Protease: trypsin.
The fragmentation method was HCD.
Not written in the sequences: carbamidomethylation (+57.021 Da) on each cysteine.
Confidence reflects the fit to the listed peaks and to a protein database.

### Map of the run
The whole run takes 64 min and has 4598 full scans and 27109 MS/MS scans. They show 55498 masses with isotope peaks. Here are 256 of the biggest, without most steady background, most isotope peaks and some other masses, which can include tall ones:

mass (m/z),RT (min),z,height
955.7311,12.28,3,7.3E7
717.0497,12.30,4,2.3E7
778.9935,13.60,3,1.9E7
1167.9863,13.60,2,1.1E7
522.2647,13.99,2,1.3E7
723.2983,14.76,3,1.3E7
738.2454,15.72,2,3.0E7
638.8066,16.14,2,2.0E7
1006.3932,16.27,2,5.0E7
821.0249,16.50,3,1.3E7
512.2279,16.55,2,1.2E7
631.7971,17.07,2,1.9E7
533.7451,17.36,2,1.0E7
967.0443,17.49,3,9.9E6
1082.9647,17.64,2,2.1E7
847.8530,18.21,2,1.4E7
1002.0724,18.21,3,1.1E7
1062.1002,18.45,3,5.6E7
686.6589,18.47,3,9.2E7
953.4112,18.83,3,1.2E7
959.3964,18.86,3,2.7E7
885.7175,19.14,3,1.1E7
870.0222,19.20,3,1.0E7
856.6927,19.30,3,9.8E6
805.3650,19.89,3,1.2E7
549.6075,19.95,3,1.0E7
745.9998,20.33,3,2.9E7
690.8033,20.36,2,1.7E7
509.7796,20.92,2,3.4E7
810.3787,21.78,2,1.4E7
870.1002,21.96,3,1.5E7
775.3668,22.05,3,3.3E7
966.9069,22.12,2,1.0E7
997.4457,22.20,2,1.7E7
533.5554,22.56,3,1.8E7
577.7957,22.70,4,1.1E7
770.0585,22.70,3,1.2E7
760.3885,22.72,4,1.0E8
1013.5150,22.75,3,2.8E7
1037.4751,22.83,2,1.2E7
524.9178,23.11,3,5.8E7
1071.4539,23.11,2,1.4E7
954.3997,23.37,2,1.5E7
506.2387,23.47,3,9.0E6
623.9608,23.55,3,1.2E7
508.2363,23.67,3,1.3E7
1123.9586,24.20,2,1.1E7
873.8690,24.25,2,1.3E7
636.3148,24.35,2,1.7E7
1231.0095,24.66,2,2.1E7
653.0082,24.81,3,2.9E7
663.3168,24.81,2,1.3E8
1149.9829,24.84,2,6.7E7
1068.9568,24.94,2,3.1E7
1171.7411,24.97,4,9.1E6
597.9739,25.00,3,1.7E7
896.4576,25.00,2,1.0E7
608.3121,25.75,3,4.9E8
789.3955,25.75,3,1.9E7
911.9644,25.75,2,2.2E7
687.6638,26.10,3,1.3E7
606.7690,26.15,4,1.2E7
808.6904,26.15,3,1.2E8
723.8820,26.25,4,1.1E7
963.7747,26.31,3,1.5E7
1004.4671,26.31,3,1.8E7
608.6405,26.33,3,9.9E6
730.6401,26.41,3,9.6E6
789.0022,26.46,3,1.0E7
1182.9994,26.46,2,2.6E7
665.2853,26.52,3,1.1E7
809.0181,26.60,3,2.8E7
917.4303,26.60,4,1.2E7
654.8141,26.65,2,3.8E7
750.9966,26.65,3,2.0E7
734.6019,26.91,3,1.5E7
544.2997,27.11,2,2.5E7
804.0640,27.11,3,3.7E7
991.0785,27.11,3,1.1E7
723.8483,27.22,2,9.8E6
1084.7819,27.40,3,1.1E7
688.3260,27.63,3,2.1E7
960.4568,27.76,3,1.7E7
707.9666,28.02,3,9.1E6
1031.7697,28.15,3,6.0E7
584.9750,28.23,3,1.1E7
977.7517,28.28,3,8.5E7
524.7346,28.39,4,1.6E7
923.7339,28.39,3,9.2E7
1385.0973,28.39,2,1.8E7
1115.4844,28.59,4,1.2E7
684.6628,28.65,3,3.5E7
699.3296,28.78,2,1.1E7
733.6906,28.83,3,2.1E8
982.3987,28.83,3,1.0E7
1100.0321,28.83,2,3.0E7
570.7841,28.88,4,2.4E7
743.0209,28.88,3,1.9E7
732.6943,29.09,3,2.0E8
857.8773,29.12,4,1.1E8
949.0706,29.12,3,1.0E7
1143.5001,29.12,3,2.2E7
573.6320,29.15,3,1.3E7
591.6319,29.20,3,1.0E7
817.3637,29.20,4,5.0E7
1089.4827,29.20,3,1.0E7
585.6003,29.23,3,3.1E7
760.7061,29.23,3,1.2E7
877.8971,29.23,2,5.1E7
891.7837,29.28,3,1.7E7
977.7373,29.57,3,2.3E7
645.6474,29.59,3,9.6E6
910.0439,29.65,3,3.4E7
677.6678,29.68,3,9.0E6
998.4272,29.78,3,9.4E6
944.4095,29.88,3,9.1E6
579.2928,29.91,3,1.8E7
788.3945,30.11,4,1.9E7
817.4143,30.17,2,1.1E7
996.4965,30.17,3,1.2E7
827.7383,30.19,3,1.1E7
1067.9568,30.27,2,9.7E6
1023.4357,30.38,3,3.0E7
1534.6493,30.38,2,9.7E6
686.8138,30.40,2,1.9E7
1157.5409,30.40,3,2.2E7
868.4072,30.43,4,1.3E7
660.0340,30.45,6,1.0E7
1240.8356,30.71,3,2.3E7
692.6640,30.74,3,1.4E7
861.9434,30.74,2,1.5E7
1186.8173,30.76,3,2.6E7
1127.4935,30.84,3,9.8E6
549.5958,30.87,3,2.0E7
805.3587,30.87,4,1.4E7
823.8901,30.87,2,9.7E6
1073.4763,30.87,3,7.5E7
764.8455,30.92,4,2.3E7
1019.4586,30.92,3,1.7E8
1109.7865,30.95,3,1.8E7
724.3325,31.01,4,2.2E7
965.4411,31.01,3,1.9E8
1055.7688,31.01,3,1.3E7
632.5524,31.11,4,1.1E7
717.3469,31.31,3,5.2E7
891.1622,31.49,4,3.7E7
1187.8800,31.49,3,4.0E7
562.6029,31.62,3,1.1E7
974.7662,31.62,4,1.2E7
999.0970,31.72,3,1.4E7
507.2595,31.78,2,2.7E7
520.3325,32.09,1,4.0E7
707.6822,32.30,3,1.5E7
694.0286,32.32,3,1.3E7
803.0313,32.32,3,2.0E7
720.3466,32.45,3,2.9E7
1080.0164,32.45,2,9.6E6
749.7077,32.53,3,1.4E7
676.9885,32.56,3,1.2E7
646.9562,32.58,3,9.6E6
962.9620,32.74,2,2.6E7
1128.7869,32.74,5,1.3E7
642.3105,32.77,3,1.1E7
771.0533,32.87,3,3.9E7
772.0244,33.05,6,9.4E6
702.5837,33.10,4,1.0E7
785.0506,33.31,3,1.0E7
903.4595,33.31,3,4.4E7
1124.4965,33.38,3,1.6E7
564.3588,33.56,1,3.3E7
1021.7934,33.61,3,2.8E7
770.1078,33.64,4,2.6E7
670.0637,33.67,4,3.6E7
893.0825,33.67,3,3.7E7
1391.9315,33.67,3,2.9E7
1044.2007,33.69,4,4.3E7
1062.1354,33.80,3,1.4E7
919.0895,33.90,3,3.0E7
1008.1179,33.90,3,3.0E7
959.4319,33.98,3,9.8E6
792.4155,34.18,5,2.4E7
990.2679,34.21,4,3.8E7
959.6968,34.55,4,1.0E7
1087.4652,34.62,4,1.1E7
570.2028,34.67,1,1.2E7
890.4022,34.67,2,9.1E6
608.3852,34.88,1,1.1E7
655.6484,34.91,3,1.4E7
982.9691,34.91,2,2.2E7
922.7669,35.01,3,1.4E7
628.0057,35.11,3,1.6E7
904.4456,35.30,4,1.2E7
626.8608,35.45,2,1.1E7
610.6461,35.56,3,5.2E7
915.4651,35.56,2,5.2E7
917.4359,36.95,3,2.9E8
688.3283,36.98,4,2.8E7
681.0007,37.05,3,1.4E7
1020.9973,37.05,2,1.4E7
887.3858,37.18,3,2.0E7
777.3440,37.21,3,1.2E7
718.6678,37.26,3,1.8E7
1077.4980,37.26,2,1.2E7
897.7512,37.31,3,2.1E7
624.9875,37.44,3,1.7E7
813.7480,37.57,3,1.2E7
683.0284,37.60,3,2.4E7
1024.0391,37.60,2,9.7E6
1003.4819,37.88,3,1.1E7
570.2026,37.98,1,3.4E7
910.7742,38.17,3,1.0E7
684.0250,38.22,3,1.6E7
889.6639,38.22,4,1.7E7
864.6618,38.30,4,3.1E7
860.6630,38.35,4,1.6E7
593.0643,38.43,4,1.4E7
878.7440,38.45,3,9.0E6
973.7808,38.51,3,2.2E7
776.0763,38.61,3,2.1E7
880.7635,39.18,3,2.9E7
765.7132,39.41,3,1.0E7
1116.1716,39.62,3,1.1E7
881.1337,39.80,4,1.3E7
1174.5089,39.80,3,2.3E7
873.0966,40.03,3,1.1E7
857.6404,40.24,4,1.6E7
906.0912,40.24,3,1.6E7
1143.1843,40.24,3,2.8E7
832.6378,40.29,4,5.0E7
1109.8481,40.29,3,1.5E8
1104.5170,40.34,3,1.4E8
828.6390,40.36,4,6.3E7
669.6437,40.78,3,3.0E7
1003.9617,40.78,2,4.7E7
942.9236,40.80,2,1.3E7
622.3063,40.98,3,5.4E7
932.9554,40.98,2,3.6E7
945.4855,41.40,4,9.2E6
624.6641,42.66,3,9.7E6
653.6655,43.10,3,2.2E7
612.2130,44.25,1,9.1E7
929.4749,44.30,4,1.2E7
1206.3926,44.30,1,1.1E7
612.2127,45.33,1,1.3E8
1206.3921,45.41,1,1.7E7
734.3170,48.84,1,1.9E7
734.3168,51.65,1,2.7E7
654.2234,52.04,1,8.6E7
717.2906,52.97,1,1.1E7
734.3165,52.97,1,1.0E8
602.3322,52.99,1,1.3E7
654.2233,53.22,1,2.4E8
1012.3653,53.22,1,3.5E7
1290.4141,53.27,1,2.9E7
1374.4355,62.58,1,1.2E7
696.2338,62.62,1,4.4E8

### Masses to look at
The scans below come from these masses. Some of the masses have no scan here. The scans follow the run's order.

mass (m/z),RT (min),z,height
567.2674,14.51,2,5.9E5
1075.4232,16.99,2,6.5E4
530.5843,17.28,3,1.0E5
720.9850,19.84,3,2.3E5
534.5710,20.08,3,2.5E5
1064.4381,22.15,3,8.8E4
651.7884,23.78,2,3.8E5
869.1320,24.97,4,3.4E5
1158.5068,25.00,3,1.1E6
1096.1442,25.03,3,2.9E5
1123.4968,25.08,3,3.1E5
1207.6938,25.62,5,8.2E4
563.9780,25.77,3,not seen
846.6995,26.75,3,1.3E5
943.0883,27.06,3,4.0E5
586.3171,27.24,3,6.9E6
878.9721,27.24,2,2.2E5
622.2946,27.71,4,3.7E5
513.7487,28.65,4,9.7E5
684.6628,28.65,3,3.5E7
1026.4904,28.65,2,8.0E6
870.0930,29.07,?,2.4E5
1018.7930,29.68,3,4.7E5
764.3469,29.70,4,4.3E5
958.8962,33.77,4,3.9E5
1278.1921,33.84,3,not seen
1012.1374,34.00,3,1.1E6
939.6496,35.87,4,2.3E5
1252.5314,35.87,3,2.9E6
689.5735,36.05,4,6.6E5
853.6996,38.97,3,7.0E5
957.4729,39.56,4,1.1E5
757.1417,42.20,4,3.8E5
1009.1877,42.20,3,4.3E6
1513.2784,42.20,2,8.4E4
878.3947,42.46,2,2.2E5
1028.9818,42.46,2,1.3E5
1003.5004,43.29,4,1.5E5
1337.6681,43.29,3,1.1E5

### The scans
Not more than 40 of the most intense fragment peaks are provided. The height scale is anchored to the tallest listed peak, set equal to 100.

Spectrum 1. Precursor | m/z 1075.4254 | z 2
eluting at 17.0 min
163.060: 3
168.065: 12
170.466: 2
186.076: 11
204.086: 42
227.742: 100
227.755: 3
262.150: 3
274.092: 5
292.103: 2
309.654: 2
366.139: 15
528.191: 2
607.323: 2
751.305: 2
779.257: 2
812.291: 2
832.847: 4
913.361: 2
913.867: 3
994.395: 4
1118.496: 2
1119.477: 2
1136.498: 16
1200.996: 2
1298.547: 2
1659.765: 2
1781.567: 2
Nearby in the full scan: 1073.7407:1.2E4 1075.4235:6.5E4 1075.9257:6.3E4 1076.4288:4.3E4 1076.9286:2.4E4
Peaks accounted for: no ion series assigned
Best candidate: unassigned

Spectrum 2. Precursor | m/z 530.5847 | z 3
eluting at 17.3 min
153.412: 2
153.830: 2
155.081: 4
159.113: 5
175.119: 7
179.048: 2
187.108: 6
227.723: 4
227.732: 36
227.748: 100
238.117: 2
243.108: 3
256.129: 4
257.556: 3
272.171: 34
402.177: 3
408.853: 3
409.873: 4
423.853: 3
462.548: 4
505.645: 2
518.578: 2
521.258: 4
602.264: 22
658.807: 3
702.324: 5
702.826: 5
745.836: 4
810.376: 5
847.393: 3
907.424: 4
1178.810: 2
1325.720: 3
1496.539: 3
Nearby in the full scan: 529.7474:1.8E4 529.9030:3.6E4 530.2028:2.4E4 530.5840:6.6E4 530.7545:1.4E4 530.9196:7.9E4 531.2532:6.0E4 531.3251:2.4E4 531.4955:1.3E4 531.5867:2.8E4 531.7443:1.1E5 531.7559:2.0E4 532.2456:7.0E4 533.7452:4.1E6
Peaks accounted for:
mz,ion
602.26,y12(2+)
658.81,y13(2+) +L
702.32,y14(2+) +S
745.84,y15(2+) +S
187.11,b2 +VS
256.13,b3-18
159.11,a2
702.83,y14(2+) M+1
Best candidate: VSSLPSDSSSGTNHSK (confidence 0.90)

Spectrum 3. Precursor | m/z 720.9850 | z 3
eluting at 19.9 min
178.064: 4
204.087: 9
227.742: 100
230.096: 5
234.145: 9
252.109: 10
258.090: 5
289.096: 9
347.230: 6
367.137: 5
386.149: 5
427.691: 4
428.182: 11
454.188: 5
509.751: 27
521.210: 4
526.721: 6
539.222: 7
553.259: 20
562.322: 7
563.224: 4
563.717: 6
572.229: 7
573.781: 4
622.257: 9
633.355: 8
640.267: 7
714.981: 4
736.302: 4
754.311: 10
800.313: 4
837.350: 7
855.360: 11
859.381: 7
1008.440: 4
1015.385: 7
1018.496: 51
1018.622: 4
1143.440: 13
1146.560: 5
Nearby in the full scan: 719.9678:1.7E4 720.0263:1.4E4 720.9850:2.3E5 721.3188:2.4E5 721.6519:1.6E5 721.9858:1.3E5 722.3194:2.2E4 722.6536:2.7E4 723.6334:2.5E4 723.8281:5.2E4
Peaks accounted for:
mz,ion
234.15,y2 +SK
347.23,y3 +L
562.32,y5 +SQ
633.36,y6 +A
1018.50,y9 +PCQ
509.75,y9(2+)
1146.56,y10 +Q
573.78,y10(2+)
252.11,b2 +NH
367.14,b3 +D
539.22,b5 +TA
640.27,b6 +T
754.31,b7 +N
855.36,b8 +T
428.18,b8(2+)
1015.39,b9 +C
1143.44,b10 +Q
572.23,b10(2+)
800.31,b14(2+)
521.21,b5-18
622.26,b6-18
736.30,b7-18
837.35,b8-18
563.22,b10-18(2+)
563.72,b10-17(2+)
714.98,prec-18(3+)
230.10,int PC-28
258.09,int PC
289.10,int CQ
386.15,int CQP
Best candidate: NHDTATNTCQPCQASQLSK (confidence 0.99)

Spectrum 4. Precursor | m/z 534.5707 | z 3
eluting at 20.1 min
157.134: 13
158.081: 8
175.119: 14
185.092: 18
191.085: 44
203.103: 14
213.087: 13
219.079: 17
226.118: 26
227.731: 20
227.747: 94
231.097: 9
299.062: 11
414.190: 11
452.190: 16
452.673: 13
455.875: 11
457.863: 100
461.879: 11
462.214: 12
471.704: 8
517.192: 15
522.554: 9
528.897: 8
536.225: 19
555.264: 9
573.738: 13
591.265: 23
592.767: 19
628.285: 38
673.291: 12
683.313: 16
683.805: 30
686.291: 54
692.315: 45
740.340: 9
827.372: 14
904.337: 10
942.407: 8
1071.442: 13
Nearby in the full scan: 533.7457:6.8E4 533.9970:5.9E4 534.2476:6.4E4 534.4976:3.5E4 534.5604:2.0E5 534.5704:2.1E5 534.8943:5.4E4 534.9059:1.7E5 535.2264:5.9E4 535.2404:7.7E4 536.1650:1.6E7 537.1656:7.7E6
Peaks accounted for:
mz,ion
175.12,y1 +R
555.26,y4 +ENH
683.31,y5 +Q
740.34,y6 +G
827.37,y7 +S
414.19,y7(2+)
942.41,y8 +D
471.70,y8(2+)
1071.44,y9 +E
536.23,y9(2+)
592.77,y10(2+) +I
628.29,y11(2+) +A
692.32,y12(2+) +Q
461.88,y12(3+)
219.08,b2 +SM
683.81,y12-17(2+)
191.09,a2
528.90,prec-17(3+)
462.21,y12(3+) M+1
Best candidate: SMQAIEDSGQENHR (confidence 0.99)

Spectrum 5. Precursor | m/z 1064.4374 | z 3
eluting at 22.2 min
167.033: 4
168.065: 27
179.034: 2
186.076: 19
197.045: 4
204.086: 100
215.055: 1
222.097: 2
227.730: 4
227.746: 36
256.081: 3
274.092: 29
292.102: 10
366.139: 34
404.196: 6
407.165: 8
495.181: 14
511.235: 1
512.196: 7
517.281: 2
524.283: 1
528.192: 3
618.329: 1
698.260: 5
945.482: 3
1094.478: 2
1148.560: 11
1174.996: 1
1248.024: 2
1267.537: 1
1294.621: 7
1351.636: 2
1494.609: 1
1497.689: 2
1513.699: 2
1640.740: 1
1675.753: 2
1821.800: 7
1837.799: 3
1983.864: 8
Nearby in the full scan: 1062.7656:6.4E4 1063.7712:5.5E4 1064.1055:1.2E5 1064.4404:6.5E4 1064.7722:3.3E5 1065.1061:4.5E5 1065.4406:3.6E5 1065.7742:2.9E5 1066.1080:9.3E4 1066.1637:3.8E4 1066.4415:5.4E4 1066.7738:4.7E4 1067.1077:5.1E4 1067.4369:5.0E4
Peaks accounted for:
mz,ion
404.20,y3 +PCK
517.28,y4 +L
618.33,y5 +T
524.28,b6-18
168.07,ox HexNAc-2H2O
186.08,ox HexNAc-H2O
204.09,ox HexNAc
274.09,ox NeuAc-H2O
292.10,ox NeuAc
366.14,ox HexHexNAc
528.19,ox Hex2HexNAc
945.48,Y0
1148.56,Y1
1351.64,Y2
1513.70,Y3
1675.75,Y4
1837.80,Y5
Best candidate: GGNVTLPCK with an N-glycan of about 2246 Da, composition not settled (confidence 0.90)

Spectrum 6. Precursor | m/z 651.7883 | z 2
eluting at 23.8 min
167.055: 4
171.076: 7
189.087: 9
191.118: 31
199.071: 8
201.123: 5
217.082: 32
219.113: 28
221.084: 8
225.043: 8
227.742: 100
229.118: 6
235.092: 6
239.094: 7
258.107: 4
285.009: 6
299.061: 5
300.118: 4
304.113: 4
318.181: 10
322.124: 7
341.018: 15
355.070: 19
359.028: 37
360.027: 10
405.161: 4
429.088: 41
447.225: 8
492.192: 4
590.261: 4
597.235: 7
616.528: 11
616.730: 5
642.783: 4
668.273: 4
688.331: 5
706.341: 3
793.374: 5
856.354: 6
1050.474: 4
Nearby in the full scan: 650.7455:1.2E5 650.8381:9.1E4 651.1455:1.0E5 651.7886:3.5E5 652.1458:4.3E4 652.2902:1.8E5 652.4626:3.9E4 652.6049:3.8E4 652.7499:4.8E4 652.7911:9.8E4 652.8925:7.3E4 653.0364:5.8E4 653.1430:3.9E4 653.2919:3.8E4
Peaks accounted for:
mz,ion
235.09,y2 +ES
322.12,y3 +S
597.24,y6 +SST
668.27,y7 +A
856.35,y9 +ST
219.11,b2 +AF
318.18,b3 +V
447.23,b4 +E
706.34,b7 +STA
793.37,b8 +S
217.08,y2-18
304.11,y3-18
405.16,y4-18
492.19,y5-18
688.33,b7-18
1050.47,b11-18
191.12,a2
642.78,prec-18(2+)
Best candidate: AFVESTASSTSES (confidence 0.99)

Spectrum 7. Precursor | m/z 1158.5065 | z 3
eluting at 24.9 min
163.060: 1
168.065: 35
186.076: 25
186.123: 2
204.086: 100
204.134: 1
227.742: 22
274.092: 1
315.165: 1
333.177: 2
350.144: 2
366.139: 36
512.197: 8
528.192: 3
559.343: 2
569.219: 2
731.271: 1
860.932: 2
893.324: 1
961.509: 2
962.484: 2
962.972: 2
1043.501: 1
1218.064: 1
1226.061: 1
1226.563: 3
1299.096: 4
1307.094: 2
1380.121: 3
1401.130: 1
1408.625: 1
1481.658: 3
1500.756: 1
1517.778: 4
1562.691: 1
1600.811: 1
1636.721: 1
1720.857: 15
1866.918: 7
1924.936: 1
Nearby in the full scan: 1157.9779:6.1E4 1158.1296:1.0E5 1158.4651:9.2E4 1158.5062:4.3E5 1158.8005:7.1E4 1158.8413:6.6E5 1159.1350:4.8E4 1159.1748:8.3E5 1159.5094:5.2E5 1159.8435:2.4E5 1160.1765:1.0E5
Peaks accounted for:
mz,ion
204.13,y2 +GK
333.18,y3 +E
559.34,y5 +LI
186.12,a2
315.17,a3
168.07,ox HexNAc-2H2O
186.08,ox HexNAc-H2O
204.09,ox HexNAc
366.14,ox HexHexNAc
512.20,ox HexHexNAcFuc
528.19,ox Hex2HexNAc
860.93,Y1(2+)
962.48,Y2(2+)
1043.50,Y3(2+)
1517.78,Y0
1720.86,Y1
1866.92,Y1+Fuc
Best candidate: NVETNNSTVLIEGK plus an N-glycan near 1956 Da; its composition is open (confidence 0.90)

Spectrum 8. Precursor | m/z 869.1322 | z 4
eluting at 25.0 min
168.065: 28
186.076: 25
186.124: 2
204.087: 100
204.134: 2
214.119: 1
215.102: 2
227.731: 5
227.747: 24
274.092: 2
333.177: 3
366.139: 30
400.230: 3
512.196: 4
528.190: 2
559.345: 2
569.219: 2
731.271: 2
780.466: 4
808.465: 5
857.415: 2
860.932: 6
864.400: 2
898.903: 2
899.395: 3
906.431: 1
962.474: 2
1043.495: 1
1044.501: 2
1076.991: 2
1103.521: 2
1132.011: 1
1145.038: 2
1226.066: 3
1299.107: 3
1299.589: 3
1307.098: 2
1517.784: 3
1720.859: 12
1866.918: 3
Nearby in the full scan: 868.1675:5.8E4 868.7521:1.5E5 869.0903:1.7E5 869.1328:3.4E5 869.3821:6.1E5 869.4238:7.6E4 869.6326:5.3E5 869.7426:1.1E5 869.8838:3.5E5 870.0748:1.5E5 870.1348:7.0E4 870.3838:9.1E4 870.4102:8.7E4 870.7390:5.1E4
Peaks accounted for:
mz,ion
204.13,y2 +GK
333.18,y3 +E
559.35,y5 +LI
214.12,b2 +NV
186.12,a2
168.07,ox HexNAc-2H2O
186.08,ox HexNAc-H2O
204.09,ox HexNAc
366.14,ox HexHexNAc
512.20,ox HexHexNAcFuc
528.19,ox Hex2HexNAc
860.93,Y1(2+)
962.47,Y2(2+)
1043.50,Y3(2+)
1517.78,Y0
1720.86,Y1
1866.92,Y1+Fuc
Best candidate: NVETNNSTVLIEGK with an N-glycan of about 1956 Da, composition not settled (confidence 0.90)

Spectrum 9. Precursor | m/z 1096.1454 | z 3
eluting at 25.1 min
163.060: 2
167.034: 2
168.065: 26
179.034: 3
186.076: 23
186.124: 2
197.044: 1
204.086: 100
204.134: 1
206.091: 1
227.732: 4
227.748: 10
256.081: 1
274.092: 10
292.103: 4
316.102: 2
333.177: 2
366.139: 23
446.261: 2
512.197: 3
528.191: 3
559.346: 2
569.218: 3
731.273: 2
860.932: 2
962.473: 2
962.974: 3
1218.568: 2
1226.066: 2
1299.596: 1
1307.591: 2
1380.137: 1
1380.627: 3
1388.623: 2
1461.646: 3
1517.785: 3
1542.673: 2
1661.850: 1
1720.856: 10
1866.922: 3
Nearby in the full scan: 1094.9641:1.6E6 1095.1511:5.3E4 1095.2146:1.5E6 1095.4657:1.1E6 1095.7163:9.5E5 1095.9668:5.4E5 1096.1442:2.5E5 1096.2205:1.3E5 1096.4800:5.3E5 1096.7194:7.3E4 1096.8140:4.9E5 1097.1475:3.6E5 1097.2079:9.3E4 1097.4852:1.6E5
Peaks accounted for:
mz,ion
204.13,y2 +GK
333.18,y3 +E
446.26,y4 +I
559.35,y5 +L
186.12,a2
168.07,ox HexNAc-2H2O
186.08,ox HexNAc-H2O
204.09,ox HexNAc
366.14,ox HexHexNAc
512.20,ox HexHexNAcFuc
528.19,ox Hex2HexNAc
860.93,Y1(2+)
962.47,Y2(2+)
1517.79,Y0
1720.86,Y1
1866.92,Y1+Fuc
962.97,Y2(2+) M+1
Best candidate: NVETNNSTVLIEGK with an N-glycan of about 1769 Da, composition not settled (confidence 0.90)

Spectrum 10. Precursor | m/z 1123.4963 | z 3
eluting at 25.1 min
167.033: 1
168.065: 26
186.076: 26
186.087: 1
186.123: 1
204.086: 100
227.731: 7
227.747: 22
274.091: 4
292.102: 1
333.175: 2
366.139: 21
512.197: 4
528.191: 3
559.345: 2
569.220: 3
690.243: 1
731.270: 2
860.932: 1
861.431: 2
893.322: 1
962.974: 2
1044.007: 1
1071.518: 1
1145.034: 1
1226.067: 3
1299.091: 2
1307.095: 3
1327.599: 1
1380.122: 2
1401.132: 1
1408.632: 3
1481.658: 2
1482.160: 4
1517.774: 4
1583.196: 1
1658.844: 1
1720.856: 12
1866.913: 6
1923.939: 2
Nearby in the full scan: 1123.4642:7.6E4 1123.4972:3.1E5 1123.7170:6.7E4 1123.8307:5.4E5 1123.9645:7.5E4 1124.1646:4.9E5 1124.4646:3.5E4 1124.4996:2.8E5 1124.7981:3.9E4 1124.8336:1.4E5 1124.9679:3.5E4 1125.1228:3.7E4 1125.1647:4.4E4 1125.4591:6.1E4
Peaks accounted for: no ion series assigned
Best candidate: no reliable match

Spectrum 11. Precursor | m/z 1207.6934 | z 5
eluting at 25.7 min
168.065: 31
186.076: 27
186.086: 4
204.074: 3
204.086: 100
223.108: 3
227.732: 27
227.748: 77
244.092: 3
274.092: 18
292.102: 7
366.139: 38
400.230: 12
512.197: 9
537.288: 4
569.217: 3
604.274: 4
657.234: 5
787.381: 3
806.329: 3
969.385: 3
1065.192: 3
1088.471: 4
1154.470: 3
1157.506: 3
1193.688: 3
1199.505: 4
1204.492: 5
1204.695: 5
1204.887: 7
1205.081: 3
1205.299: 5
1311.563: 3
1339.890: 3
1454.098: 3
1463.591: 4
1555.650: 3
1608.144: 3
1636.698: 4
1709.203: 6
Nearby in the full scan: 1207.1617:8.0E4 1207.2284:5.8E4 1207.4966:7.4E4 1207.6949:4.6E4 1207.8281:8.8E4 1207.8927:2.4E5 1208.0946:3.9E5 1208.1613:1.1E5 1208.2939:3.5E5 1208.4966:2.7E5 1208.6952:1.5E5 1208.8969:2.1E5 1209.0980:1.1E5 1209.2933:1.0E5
Peaks accounted for: no ion series assigned
Best candidate: not identified

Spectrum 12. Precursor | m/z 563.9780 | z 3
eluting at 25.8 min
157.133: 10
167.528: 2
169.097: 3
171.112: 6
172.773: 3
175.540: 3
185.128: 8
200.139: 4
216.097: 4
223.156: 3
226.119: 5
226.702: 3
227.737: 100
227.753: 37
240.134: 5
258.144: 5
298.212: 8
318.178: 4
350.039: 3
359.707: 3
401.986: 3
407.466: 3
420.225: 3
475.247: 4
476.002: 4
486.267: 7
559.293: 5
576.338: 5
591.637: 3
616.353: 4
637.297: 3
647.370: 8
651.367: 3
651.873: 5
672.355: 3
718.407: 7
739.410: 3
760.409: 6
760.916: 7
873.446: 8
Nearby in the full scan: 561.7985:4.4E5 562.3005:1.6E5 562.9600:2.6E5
Peaks accounted for:
mz,ion
576.34,y5
647.37,y6 +A
718.41,y7 +A
359.71,y7(2+)
651.37,y13(2+)
760.41,y15(2+) +SM
171.11,b2 +GL
258.14,b3 +S
873.45,b9
240.13,b3-18
760.92,y15(2+) M+1
Best candidate: GLSMAKEGVVAAAEKTK (confidence 0.90)

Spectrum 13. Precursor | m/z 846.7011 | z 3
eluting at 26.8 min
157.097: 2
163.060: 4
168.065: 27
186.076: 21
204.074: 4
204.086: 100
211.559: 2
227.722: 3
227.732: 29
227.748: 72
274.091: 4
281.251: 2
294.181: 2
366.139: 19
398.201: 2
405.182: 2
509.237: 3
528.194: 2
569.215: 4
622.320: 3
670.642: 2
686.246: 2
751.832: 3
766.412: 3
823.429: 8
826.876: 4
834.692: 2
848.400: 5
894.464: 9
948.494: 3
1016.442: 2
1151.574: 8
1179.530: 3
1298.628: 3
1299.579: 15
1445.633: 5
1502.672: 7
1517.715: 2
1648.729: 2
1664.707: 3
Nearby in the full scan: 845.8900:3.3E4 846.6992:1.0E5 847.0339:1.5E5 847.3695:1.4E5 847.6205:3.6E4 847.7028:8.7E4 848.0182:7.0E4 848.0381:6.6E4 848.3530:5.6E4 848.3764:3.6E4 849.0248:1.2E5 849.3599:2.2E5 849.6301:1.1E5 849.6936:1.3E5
Peaks accounted for:
mz,ion
294.18,y2 +FK
766.41,y7
823.43,y8 +G
894.46,y9 +A
Best candidate: YSQDDNDGSSSSGASSVAGGQSTVFK (confidence 0.60); alternatively something unlisted (confidence 0.40)

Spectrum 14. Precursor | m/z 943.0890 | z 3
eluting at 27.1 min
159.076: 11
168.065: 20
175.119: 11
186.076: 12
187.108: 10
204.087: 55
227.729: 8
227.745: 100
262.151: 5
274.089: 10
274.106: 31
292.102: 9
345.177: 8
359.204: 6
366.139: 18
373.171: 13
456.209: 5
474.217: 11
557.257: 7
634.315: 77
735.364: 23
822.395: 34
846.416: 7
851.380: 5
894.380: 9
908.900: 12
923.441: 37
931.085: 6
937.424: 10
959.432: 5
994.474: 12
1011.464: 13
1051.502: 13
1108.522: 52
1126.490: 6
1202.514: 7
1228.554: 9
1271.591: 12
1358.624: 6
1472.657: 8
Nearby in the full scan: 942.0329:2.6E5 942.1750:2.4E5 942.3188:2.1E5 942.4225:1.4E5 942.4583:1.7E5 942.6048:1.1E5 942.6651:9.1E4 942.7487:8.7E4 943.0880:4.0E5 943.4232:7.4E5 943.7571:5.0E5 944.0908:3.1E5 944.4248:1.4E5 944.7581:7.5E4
Peaks accounted for:
mz,ion
175.12,y1 +R
262.15,y2 +S
634.32,y6
735.36,y7 +T
822.40,y8 +S
923.44,y9 +T
994.47,y10 +A
1051.50,y11 +G
1108.52,y12 +G
1271.59,y13 +Y
1358.62,y14 +S
1472.66,y15 +N
851.38,y17(2+) +TQ
908.90,y18(2+) +D
159.08,b2 +SA
274.11,b3 +D
373.17,b4 +V
474.22,b5 +T
1011.46,b10
1126.49,b11 +D
456.21,b5-18
557.26,b6-18
894.38,b9-18
345.18,a4
Best candidate: SADVTTSSYVDTQNSYGGATSTPSSTSR (confidence 0.99)

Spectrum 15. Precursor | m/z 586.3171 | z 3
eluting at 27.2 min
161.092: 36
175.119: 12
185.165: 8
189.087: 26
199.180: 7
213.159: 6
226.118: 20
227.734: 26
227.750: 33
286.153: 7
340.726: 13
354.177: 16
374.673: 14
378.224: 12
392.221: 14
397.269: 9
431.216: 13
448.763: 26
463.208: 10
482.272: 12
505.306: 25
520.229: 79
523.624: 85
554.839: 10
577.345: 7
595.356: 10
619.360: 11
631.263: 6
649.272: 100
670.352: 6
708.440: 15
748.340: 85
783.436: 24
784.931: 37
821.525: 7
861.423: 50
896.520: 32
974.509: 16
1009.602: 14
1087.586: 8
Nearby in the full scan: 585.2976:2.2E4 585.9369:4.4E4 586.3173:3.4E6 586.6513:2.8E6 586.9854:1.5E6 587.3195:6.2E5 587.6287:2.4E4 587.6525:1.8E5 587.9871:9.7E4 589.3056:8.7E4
Peaks accounted for:
mz,ion
175.12,y1 +R
463.21,y3 +CQ
520.23,y4 +G
649.27,y5 +E
748.34,y6 +V
374.67,y6(2+)
861.42,y7 +I
431.22,y7(2+)
974.51,y8 +I
1087.59,y9 +L
784.93,y13(2+)
523.62,y13(3+)
189.09,b2 +TS
670.35,b6
783.44,b7 +L
392.22,b7(2+)
896.52,b8 +I
448.76,b8(2+)
1009.60,b9 +I
505.31,b9(2+)
554.84,b10(2+) +V
619.36,b11(2+) +E
286.15,y2-17
631.26,y5-18
161.09,a2
185.17,int IV-28
213.16,int IV
226.12,int PQ
354.18,int PQQ
482.27,int PQQK
595.36,int PQQKL
708.44,int PQQKLI
Best candidate: TSPQQKLIIVEGCQR (confidence 0.99)

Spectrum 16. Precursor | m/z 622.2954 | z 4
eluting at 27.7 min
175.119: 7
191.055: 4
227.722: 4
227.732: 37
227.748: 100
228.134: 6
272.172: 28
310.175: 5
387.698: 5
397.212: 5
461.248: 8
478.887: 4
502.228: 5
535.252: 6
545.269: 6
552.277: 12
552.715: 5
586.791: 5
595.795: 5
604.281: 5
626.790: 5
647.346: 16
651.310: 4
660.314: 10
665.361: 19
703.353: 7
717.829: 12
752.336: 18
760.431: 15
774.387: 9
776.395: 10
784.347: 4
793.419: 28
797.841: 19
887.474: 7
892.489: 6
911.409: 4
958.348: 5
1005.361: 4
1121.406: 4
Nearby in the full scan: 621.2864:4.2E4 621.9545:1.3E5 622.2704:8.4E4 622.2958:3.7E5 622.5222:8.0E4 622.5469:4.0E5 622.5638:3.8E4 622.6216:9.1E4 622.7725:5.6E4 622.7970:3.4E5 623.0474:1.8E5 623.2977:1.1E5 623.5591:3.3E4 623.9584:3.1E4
Peaks accounted for:
mz,ion
310.18,y2 +YK
552.28,y4 +NQ
665.36,y5 +L
793.42,y6 +Q
397.21,y6(2+)
892.49,y7 +V
604.28,b5
703.35,b6 +V
774.39,b7 +A
387.70,b7(2+)
887.47,b8 +I
545.27,b10(2+) +SD
595.80,b11(2+) +T
660.31,b12(2+) +E
717.83,b13(2+) +D
478.89,b13(3+)
797.84,b14(2+) +C
911.41,b16(2+) +VQ
535.25,y4-17
776.40,y6-17
586.79,b11-18(2+)
651.31,b12-18(2+)
228.13,int VQ
Best candidate: IESHHVAISDTEDCVQLNQYK (confidence 0.99)

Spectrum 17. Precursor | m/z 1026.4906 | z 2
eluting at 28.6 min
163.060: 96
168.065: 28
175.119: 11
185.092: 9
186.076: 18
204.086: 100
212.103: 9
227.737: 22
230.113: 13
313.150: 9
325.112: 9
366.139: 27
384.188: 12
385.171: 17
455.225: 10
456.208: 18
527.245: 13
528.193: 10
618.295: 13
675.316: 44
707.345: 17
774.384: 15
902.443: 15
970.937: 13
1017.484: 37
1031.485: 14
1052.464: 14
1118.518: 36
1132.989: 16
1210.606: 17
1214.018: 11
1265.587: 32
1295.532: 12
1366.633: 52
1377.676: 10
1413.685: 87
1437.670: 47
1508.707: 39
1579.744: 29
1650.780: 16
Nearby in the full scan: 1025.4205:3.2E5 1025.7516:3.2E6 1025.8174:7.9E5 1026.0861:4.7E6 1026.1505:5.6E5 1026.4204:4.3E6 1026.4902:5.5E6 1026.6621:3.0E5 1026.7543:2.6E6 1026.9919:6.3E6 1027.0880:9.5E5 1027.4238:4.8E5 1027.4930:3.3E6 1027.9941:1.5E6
Peaks accounted for:
mz,ion
175.12,y1 +R
618.30,y8
675.32,y9 +G
774.38,y10 +V
902.44,y11 +Q
1031.49,y12 +E
1118.52,y13 +S
1265.59,y14 +F
1366.63,y15 +T
1437.67,y16 +A
1508.71,y17 +A
1579.74,y18 +A
1650.78,y19 +A
230.11,b2 +QT
1377.68,b14
212.10,b2-18
313.15,b3-18
384.19,b4-18
385.17,b4-17
455.23,b5-18
456.21,b5-17
527.25,b6-17
1017.48,prec-18(2+)
Best candidate: QTTAAAAATFSEQVGGGSGGAGR (confidence 0.99)

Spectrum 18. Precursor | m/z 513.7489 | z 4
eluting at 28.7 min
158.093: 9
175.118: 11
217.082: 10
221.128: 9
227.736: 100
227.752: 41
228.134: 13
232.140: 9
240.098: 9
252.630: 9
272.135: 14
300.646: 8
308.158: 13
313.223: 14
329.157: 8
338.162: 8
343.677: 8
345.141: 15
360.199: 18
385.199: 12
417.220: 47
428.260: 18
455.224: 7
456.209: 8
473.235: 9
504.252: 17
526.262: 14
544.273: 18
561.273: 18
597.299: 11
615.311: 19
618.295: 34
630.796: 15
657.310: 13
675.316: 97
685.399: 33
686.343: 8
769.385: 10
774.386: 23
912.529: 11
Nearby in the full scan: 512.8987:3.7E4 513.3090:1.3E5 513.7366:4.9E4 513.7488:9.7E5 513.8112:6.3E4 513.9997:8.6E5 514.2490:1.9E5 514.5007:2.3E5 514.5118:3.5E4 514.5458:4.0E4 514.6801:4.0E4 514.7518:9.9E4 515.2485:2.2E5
Same neutral mass as scan 17, at another charge and at about the same time. Recurring here: that scan's y1, y8, y9 and y10.
Peaks accounted for:
mz,ion
175.12,y1 +R
232.14,y2 +G
360.20,y4 +GA
417.22,y5 +G
504.25,y6 +S
252.63,y6(2+)
561.27,y7 +G
618.30,y8 +G
675.32,y9 +G
338.16,y9(2+)
774.39,y10 +V
473.24,b5
544.27,b6 +A
615.31,b7 +A
686.34,b8 +A
158.09,y1-17
272.14,y7-18(2+)
300.65,y8-18(2+)
657.31,y9-18
329.16,y9-18(2+)
455.22,b5-18
456.21,b5-17
526.26,b6-18
597.30,b7-18
769.39,b9-18
217.08,int SE
228.13,int QV
345.14,int SEQ
Best candidate: QTTAAAAATFSEQVGGGSGGAGR (confidence 0.99)

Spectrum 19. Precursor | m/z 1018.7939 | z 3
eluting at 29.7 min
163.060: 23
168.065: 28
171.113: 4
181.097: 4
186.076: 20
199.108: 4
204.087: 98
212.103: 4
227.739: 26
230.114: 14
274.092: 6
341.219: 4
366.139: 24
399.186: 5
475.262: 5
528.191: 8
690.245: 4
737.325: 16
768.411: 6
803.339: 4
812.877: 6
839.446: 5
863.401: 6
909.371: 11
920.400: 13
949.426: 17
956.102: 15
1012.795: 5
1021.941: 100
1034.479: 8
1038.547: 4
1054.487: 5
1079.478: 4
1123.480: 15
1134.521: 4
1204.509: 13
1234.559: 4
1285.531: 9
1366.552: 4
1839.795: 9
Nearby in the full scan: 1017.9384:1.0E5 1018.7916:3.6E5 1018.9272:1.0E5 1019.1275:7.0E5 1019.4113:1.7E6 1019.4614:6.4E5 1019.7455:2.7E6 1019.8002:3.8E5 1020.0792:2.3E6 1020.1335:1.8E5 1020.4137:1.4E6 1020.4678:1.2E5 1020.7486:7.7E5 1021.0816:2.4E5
Peaks accounted for:
mz,ion
475.26,y4
768.41,y7 +GHV
839.45,y8 +A
1038.55,y10 +QA
812.88,y15(2+)
863.40,y16(2+) +T
949.43,y18(2+) +GD
1034.48,y20(2+) +GI
1134.52,y22(2+) +EA
1234.56,y24(2+) +AE
956.10,y28(3+)
1012.80,prec-18(3+)
Best candidate: STPTAEAEEAGIGDTPNMEDQAAGHVTQAR (confidence 0.90)

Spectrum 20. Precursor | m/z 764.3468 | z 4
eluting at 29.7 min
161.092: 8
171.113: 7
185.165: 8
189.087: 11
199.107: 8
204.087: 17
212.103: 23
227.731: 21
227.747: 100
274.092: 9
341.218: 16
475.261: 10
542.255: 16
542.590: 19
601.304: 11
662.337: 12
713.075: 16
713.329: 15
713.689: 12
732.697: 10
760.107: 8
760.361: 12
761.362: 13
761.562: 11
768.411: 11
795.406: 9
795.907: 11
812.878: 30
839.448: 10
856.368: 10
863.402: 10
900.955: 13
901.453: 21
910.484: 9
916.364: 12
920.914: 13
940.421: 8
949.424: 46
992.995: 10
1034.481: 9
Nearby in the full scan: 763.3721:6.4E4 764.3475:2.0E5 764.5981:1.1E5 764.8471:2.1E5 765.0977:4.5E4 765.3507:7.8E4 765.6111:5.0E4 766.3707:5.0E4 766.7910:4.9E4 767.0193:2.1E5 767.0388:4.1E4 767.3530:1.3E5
The same neutral mass as scan 19, in a different charge state and at about the same time. Recurring here: scan 19's y4, y7, y8, y15(2+), y16(2+), y18(2+) and y20(2+).
Peaks accounted for:
mz,ion
475.26,y4
768.41,y7 +GHV
839.45,y8 +A
910.48,y9 +A
812.88,y15(2+)
542.26,y15(3+)
863.40,y16(2+) +T
920.91,y17(2+) +D
949.42,y18(2+) +G
1034.48,y20(2+) +GI
189.09,b2 +ST
940.42,y18-18(2+)
161.09,a2
542.59,y15(3+) M+1
Best candidate: STPTAEAEEAGIGDTPNMEDQAAGHVTQAR (confidence 0.90)

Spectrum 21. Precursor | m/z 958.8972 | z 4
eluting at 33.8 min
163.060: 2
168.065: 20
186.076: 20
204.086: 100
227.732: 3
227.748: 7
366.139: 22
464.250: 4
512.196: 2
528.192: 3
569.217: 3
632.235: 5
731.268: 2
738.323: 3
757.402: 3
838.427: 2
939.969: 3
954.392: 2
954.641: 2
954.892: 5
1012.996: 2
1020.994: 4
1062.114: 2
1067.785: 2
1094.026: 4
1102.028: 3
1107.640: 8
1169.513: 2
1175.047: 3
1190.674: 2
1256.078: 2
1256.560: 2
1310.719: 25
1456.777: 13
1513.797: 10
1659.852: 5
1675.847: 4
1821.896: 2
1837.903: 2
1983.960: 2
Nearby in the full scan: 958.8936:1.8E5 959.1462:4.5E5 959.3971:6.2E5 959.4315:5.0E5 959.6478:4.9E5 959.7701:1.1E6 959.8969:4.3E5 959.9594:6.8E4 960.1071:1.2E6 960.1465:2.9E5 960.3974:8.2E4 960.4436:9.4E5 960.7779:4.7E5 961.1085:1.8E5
Peaks accounted for:
mz,ion
464.25,y4
738.32,y6 +CN
1169.51,y10
1067.79,y28(3+)
632.24,b6
954.39,prec-18(4+)
954.64,prec-17(4+)
954.89,prec-17(4+) M+1
Best candidate: GAECDVPTNQCIDVACSSHGTCIMGTCICNPGYK (confidence 0.60); alternatively something unlisted (confidence 0.40)

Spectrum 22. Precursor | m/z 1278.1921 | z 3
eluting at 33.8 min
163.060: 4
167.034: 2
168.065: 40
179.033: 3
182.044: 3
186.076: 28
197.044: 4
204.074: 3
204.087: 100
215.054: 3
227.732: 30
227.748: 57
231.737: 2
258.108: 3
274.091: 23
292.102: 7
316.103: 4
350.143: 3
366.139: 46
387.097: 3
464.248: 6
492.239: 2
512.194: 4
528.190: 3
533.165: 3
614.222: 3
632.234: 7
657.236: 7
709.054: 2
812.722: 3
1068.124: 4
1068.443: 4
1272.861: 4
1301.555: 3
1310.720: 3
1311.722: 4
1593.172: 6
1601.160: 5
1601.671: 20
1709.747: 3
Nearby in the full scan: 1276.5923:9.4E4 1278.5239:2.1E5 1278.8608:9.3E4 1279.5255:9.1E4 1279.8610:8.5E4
Peaks accounted for:
mz,ion
464.25,y4
1601.16,y28(2+)
258.11,b3 +GAE
533.17,b5 +CD
632.23,b6 +V
614.22,b6-18
Best candidate: GAECDVPTNQCIDVACSSHGTCIMGTCICNPGYK (confidence 0.60); alternatively something unlisted (confidence 0.40)

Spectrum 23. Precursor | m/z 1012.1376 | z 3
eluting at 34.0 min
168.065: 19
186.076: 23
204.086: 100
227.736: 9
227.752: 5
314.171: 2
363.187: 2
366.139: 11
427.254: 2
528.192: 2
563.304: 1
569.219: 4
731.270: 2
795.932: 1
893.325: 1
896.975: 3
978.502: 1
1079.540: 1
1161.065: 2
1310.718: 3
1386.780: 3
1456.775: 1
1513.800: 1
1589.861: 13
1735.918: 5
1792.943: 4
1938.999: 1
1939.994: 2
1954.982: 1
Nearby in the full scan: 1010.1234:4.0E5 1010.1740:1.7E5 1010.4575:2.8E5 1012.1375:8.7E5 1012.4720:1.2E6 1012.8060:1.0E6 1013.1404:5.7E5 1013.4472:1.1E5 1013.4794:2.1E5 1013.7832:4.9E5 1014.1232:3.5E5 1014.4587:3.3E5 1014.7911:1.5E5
Peaks accounted for:
mz,ion
363.19,y3 +TDK
563.30,y5 +TV
314.17,b3 +VDV
427.25,b4 +I
168.07,ox HexNAc-2H2O
186.08,ox HexNAc-H2O
204.09,ox HexNAc
366.14,ox HexHexNAc
528.19,ox Hex2HexNAc
896.98,Y2(2+)
1386.78,Y0
1589.86,Y1
1735.92,Y1+Fuc
1792.94,Y2
1939.00,Y2+Fuc
1954.98,Y3
1939.99,Y2+Fuc M+1
Best candidate: VDVIVAN(HexNAc5Hex3Fuc1)LTVTDK (confidence 0.90)

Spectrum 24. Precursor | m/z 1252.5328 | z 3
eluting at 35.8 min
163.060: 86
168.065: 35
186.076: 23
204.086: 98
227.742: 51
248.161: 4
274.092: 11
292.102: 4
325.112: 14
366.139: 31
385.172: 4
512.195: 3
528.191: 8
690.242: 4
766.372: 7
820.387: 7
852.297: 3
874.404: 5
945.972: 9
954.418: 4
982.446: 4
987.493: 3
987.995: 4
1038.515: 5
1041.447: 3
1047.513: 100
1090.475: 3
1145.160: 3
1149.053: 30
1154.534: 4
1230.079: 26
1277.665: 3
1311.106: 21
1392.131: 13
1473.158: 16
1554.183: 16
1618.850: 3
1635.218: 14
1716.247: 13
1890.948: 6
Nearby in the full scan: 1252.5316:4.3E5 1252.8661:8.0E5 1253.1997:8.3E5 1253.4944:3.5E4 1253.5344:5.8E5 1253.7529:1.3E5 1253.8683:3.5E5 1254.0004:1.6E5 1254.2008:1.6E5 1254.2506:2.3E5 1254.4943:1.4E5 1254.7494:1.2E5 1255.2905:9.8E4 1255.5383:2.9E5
Peaks accounted for:
mz,ion
248.16,y2 +TK
954.42,b8
1041.45,b9 +S
1154.53,b10 +L
168.07,ox HexNAc-2H2O
186.08,ox HexNAc-H2O
204.09,ox HexNAc
366.14,ox HexHexNAc
528.19,ox Hex2HexNAc
766.37,Y2(3+)
820.39,Y3(3+)
874.40,Y4(3+)
945.97,Y0(2+)
1047.51,Y1(2+)
1149.05,Y2(2+)
1230.08,Y3(2+)
1311.11,Y4(2+)
1392.13,Y5(2+)
1890.95,Y0
Best candidate: VDCTPLMHSLVYNLTK plus an N-glycan near 1865 Da; its composition is open (confidence 0.90)

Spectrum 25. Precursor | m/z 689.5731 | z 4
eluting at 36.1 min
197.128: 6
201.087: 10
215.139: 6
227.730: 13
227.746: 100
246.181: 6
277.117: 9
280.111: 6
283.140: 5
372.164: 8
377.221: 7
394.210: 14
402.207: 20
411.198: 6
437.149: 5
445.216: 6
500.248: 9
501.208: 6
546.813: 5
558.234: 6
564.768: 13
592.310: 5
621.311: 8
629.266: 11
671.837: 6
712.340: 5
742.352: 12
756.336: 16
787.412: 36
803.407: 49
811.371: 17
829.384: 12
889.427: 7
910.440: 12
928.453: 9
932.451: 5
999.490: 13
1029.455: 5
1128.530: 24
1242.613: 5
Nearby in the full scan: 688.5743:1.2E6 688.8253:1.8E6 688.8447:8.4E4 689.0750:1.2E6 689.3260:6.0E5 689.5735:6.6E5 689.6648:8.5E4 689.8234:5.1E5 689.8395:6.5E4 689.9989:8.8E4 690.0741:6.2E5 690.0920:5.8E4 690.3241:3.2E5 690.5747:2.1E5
Peaks accounted for:
mz,ion
246.18,y2 +VK
377.22,y3 +M
592.31,y5 +SQ
803.41,y7 +PN
402.21,y7(2+)
932.45,y8 +E
372.16,b3 +AYH
501.21,b4 +E
629.27,b5 +Q
742.35,b6 +L
829.38,b7 +S
928.45,b8 +V
999.49,b9 +A
500.25,b9(2+)
1128.53,b10 +E
564.77,b10(2+)
621.31,b11(2+) +I
671.84,b12(2+) +T
811.37,b7-18
910.44,b8-18
197.13,int IT-18
201.09,int AE
215.14,int IT
277.12,int FE
437.15,int CFE
558.23,int YHEQ
Best candidate: AYHEQLSVAEITSSCFEPNSQMVK (confidence 0.99)

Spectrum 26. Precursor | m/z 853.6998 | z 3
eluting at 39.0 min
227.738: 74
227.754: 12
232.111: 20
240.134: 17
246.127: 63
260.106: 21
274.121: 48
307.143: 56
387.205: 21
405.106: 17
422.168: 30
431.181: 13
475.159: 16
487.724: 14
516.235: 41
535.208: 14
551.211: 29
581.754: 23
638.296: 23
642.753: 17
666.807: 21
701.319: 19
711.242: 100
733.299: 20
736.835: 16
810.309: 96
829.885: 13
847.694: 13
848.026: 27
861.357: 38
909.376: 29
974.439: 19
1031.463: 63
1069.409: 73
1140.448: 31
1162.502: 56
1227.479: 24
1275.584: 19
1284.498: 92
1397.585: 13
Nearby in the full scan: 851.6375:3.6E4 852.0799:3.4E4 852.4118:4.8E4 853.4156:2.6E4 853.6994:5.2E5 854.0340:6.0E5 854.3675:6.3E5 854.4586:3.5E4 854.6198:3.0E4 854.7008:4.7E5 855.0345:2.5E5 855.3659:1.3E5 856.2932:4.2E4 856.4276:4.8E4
Peaks accounted for:
mz,ion
307.14,y2 +CK
422.17,y3 +D
551.21,y4 +E
711.24,y5 +C
810.31,y6 +V
909.38,y7 +V
1069.41,y8 +C
535.21,y8(2+)
1140.45,y9 +A
1227.48,y10 +S
1284.50,y11 +G
642.75,y11(2+)
1397.59,y12 +L
274.12,b2 +CI
387.21,b3 +L
733.30,b6 +CGE
861.36,b7 +Q
974.44,b8 +L
1031.46,b9 +G
1162.50,b10 +M
1275.58,b11 +L
246.13,a2
847.69,prec-18(3+)
848.03,prec-17(3+)
232.11,int CV-28
260.11,int CV
405.11,int CED
475.16,int CGEQ
Best candidate: CILCGEQLGMLGSACVVCEDCK (confidence 0.99)

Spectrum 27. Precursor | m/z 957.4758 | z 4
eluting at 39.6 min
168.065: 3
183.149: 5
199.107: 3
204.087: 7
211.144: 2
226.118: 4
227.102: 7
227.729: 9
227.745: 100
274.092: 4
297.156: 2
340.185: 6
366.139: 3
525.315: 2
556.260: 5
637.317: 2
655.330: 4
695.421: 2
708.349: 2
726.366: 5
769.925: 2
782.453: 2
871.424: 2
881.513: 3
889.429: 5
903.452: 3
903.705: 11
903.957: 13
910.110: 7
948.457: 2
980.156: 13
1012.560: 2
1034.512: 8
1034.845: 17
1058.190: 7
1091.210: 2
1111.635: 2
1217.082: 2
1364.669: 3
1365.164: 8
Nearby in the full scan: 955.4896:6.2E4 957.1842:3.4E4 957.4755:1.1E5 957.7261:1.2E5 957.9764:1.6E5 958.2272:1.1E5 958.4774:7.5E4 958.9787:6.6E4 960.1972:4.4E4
Peaks accounted for:
mz,ion
525.32,y4
695.42,y6 +GL
782.45,y7 +S
881.51,y8 +V
1012.56,y9 +M
1111.64,y10 +V
769.93,y15(2+)
1364.67,y27(2+)
910.11,y27(3+)
980.16,y29(3+) +PL
1034.51,y30(3+) +Y
1058.19,y31(3+) +A
1091.21,y32(3+) +V
903.45,y35(4+) +PEL
556.26,b5
655.33,b6 +V
726.37,b7 +A
889.43,b8 +Y
637.32,b6-18
708.35,b7-18
871.42,b8-18
297.16,int PQA
340.19,int PEL
903.71,y35(4+) M+1
903.96,y35(4+) M+2
1034.85,y30(3+) M+1
1365.16,y27(2+) M+1
Best candidate: DTPELVAYPLPQASSSYMHGGSPSGSVVMVSGLHQLK (confidence 0.90)

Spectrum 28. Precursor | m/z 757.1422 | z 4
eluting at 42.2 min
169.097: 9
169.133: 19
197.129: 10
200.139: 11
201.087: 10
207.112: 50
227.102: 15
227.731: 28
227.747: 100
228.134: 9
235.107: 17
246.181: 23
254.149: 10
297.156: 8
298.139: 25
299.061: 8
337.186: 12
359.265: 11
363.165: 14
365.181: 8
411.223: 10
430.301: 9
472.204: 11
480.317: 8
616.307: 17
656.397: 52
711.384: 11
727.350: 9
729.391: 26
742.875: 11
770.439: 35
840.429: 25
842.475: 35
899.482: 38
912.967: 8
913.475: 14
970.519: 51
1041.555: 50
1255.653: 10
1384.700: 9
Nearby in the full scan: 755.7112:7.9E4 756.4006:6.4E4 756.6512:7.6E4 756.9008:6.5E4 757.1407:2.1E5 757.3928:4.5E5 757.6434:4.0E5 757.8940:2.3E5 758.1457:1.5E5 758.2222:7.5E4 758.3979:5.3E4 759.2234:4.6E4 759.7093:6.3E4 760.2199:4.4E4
Peaks accounted for:
mz,ion
246.18,y2 +VK
359.27,y3 +I
430.30,y4 +A
656.40,y6 +PE
770.44,y7 +N
970.52,y9 +AE
1041.56,y10 +A
1255.65,y12 +DV
1384.70,y13 +E
912.97,y18(2+)
235.11,b2 +SF
363.17,b3 +Q
616.31,b6 +GPV
729.39,b7 +L
842.48,b8 +I
711.38,b7-18
207.11,a2
169.13,int PV-28
197.13,int PV
200.14,int NI-28
201.09,int AE
227.10,int PE
228.13,int NI
254.15,int GPV
298.14,int PEA
411.22,int PEAI
472.20,int NIED
480.32,int PVLIG
913.48,y18(2+) M+1
Best candidate: SFQGPVLIGSSQGGVNIEDVAAENPEAIVK (confidence 0.99)

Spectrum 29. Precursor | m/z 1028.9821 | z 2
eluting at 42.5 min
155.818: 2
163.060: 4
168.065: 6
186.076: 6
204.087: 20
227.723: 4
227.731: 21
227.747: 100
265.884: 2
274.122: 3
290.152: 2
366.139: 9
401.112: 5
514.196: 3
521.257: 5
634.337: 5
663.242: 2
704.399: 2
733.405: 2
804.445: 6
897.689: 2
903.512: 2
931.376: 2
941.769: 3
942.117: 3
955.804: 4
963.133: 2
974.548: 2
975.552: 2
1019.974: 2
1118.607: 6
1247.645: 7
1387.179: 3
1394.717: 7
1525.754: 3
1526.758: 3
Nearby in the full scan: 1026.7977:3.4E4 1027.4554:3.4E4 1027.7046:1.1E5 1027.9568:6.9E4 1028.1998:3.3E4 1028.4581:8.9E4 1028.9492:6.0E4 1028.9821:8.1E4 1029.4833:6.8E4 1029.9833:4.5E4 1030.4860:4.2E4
Peaks accounted for:
mz,ion
521.26,y5
634.34,y6 +L
733.41,y7 +V
804.45,y8 +A
903.51,y9 +V
974.55,y10 +A
1118.61,y12 +SG
1247.65,y13 +E
1394.72,y14 +F
1525.75,y15 +M
663.24,b5
401.11,b3-18
514.20,b4-18
1019.97,prec-18(2+)
975.55,y10 M+1
1526.76,y15 M+1
Best candidate: EECLMFESGAVAVLSSAEK (confidence 0.99)

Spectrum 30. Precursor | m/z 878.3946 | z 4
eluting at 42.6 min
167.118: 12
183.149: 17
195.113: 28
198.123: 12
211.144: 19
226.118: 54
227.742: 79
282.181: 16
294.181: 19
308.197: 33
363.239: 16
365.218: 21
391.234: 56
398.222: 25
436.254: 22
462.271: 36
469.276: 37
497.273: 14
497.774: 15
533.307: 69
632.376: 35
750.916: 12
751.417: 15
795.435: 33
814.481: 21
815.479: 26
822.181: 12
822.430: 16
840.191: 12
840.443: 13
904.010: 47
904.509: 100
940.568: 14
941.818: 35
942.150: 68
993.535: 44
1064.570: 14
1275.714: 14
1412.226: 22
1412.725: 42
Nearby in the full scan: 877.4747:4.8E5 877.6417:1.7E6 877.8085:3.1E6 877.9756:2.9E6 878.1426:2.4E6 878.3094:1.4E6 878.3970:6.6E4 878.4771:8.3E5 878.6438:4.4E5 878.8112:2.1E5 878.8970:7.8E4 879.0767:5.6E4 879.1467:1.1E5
Peaks accounted for: no ion series assigned
Best candidate: no confident match

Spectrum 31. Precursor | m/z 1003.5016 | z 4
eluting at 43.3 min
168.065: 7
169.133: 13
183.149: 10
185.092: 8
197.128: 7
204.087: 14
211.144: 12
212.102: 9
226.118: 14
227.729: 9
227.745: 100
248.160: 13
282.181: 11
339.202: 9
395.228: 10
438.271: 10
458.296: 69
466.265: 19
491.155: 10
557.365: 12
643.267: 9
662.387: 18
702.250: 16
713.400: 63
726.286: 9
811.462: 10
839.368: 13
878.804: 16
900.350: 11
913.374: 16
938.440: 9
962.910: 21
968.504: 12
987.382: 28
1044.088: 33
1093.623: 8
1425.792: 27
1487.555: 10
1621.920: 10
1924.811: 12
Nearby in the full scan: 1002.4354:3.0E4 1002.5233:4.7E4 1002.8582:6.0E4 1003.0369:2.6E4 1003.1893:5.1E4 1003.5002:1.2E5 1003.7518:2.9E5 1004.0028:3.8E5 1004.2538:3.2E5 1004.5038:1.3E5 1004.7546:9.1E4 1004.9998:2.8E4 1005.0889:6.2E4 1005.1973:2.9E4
Peaks accounted for:
mz,ion
248.16,y2 +TK
458.30,y4 +PL
557.37,y5 +V
1425.79,y14
713.40,y14(2+)
1621.92,y16 +PV
811.46,y16(2+)
1044.09,y21(2+)
1093.62,y22(2+) +V
491.16,b4
702.25,b6 +PN
900.35,b8 +PT
987.38,b9 +S
1487.56,b13
1924.81,b17
169.13,int VP-28
183.15,int PL-28
185.09,int SP
197.13,int VP
211.14,int PL
212.10,int PN
226.12,int PQ
282.18,int PLA
339.20,int PQI
395.23,int PSPL
438.27,int PQIV
466.27,int PSPLA
726.29,int PQDCPQ
Best candidate: CQDSPNPTSPQDCPQIVPSPLAPVPTGGSQDILVPLTK (confidence 0.90)

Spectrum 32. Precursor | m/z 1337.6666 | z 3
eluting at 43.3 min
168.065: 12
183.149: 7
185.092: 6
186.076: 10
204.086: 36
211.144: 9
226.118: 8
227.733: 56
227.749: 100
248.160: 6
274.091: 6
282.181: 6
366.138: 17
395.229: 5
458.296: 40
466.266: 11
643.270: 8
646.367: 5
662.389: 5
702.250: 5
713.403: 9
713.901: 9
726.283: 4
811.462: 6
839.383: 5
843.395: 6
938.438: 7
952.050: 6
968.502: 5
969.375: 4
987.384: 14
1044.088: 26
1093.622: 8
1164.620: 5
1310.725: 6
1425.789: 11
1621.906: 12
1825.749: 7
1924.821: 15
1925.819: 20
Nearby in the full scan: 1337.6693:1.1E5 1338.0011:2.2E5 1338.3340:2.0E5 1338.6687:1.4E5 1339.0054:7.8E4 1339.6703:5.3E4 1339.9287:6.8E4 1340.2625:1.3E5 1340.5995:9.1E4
The same neutral mass as scan 31, in a different charge state and at about the same time. Shared peaks include scan 31's y2, y4, y14, y14(2+), y16, y16(2+), y21(2+) and y22(2+).
Peaks accounted for:
mz,ion
248.16,y2 +TK
458.30,y4 +PL
1425.79,y14
713.40,y14(2+)
1621.91,y16 +PV
811.46,y16(2+)
952.05,y19(2+) +PLA
1044.09,y21(2+) +PS
1093.62,y22(2+) +V
702.25,b6
987.38,b9 +PTS
1825.75,b16
1924.82,b17 +V
1310.73,y13-18
969.38,b9-18
282.18,int PLA
395.23,int PSPL
466.27,int PSPLA
726.28,int PQDCPQ
713.90,y14(2+) M+1
1925.82,b17 M+1
Best candidate: CQDSPNPTSPQDCPQIVPSPLAPVPTGGSQDILVPLTK (confidence 0.60); alternatively something unlisted (confidence 0.40)

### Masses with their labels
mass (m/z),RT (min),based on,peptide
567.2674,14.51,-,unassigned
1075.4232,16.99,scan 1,unassigned
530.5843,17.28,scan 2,VSSLPSDSSSGTNHSK
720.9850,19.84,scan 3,NHDTATNTCQPCQASQLSK
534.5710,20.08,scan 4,SMQAIEDSGQENHR
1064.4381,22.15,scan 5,GGNVTLPCK carrying about 2246 Da of N-glycan of unsettled composition
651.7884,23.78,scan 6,AFVESTASSTSES
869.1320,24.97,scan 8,NVETNNSTVLIEGK carrying about 1956 Da of N-glycan of unsettled composition
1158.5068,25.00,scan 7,"NVETNNSTVLIEGK, glycosylated (about 1956 Da of glycan, composition uncertain)"
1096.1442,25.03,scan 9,NVETNNSTVLIEGK plus an N-glycan near 1769 Da; its composition is open
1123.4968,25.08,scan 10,unassigned
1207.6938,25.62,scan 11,unassigned
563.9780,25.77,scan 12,GLSMAKEGVVAAAEKTK
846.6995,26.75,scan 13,YSQDDNDGSSSSGASSVAGGQSTVFK (uncertain)
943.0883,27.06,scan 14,SADVTTSSYVDTQNSYGGATSTPSSTSR
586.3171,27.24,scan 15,TSPQQKLIIVEGCQR
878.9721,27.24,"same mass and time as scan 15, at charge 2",TSPQQKLIIVEGCQR
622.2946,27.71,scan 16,IESHHVAISDTEDCVQLNQYK
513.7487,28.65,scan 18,QTTAAAAATFSEQVGGGSGGAGR
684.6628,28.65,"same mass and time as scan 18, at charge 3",QTTAAAAATFSEQVGGGSGGAGR
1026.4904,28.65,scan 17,QTTAAAAATFSEQVGGGSGGAGR
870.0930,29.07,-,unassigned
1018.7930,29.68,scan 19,STPTAEAEEAGIGDTPNMEDQAAGHVTQAR
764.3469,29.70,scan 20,STPTAEAEEAGIGDTPNMEDQAAGHVTQAR
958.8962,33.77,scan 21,GAECDVPTNQCIDVACSSHGTCIMGTCICNPGYK (uncertain)
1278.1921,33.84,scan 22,GAECDVPTNQCIDVACSSHGTCIMGTCICNPGYK (uncertain)
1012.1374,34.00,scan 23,VDVIVAN(HexNAc5Hex3Fuc1)LTVTDK
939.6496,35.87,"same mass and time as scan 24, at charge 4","VDCTPLMHSLVYNLTK, glycosylated (about 1865 Da of glycan, composition uncertain)"
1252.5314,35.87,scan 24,"VDCTPLMHSLVYNLTK, glycosylated (about 1865 Da of glycan, composition uncertain)"
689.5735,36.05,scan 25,AYHEQLSVAEITSSCFEPNSQMVK
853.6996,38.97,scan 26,CILCGEQLGMLGSACVVCEDCK
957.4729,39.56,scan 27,DTPELVAYPLPQASSSYMHGGSPSGSVVMVSGLHQLK
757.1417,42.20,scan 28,SFQGPVLIGSSQGGVNIEDVAAENPEAIVK
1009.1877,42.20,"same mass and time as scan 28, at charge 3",SFQGPVLIGSSQGGVNIEDVAAENPEAIVK
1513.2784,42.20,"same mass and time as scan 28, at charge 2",SFQGPVLIGSSQGGVNIEDVAAENPEAIVK
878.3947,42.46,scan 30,unassigned
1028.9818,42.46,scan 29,EECLMFESGAVAVLSSAEK
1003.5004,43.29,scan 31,CQDSPNPTSPQDCPQIVPSPLAPVPTGGSQDILVPLTK
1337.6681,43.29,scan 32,CQDSPNPTSPQDCPQIVPSPLAPVPTGGSQDILVPLTK (uncertain)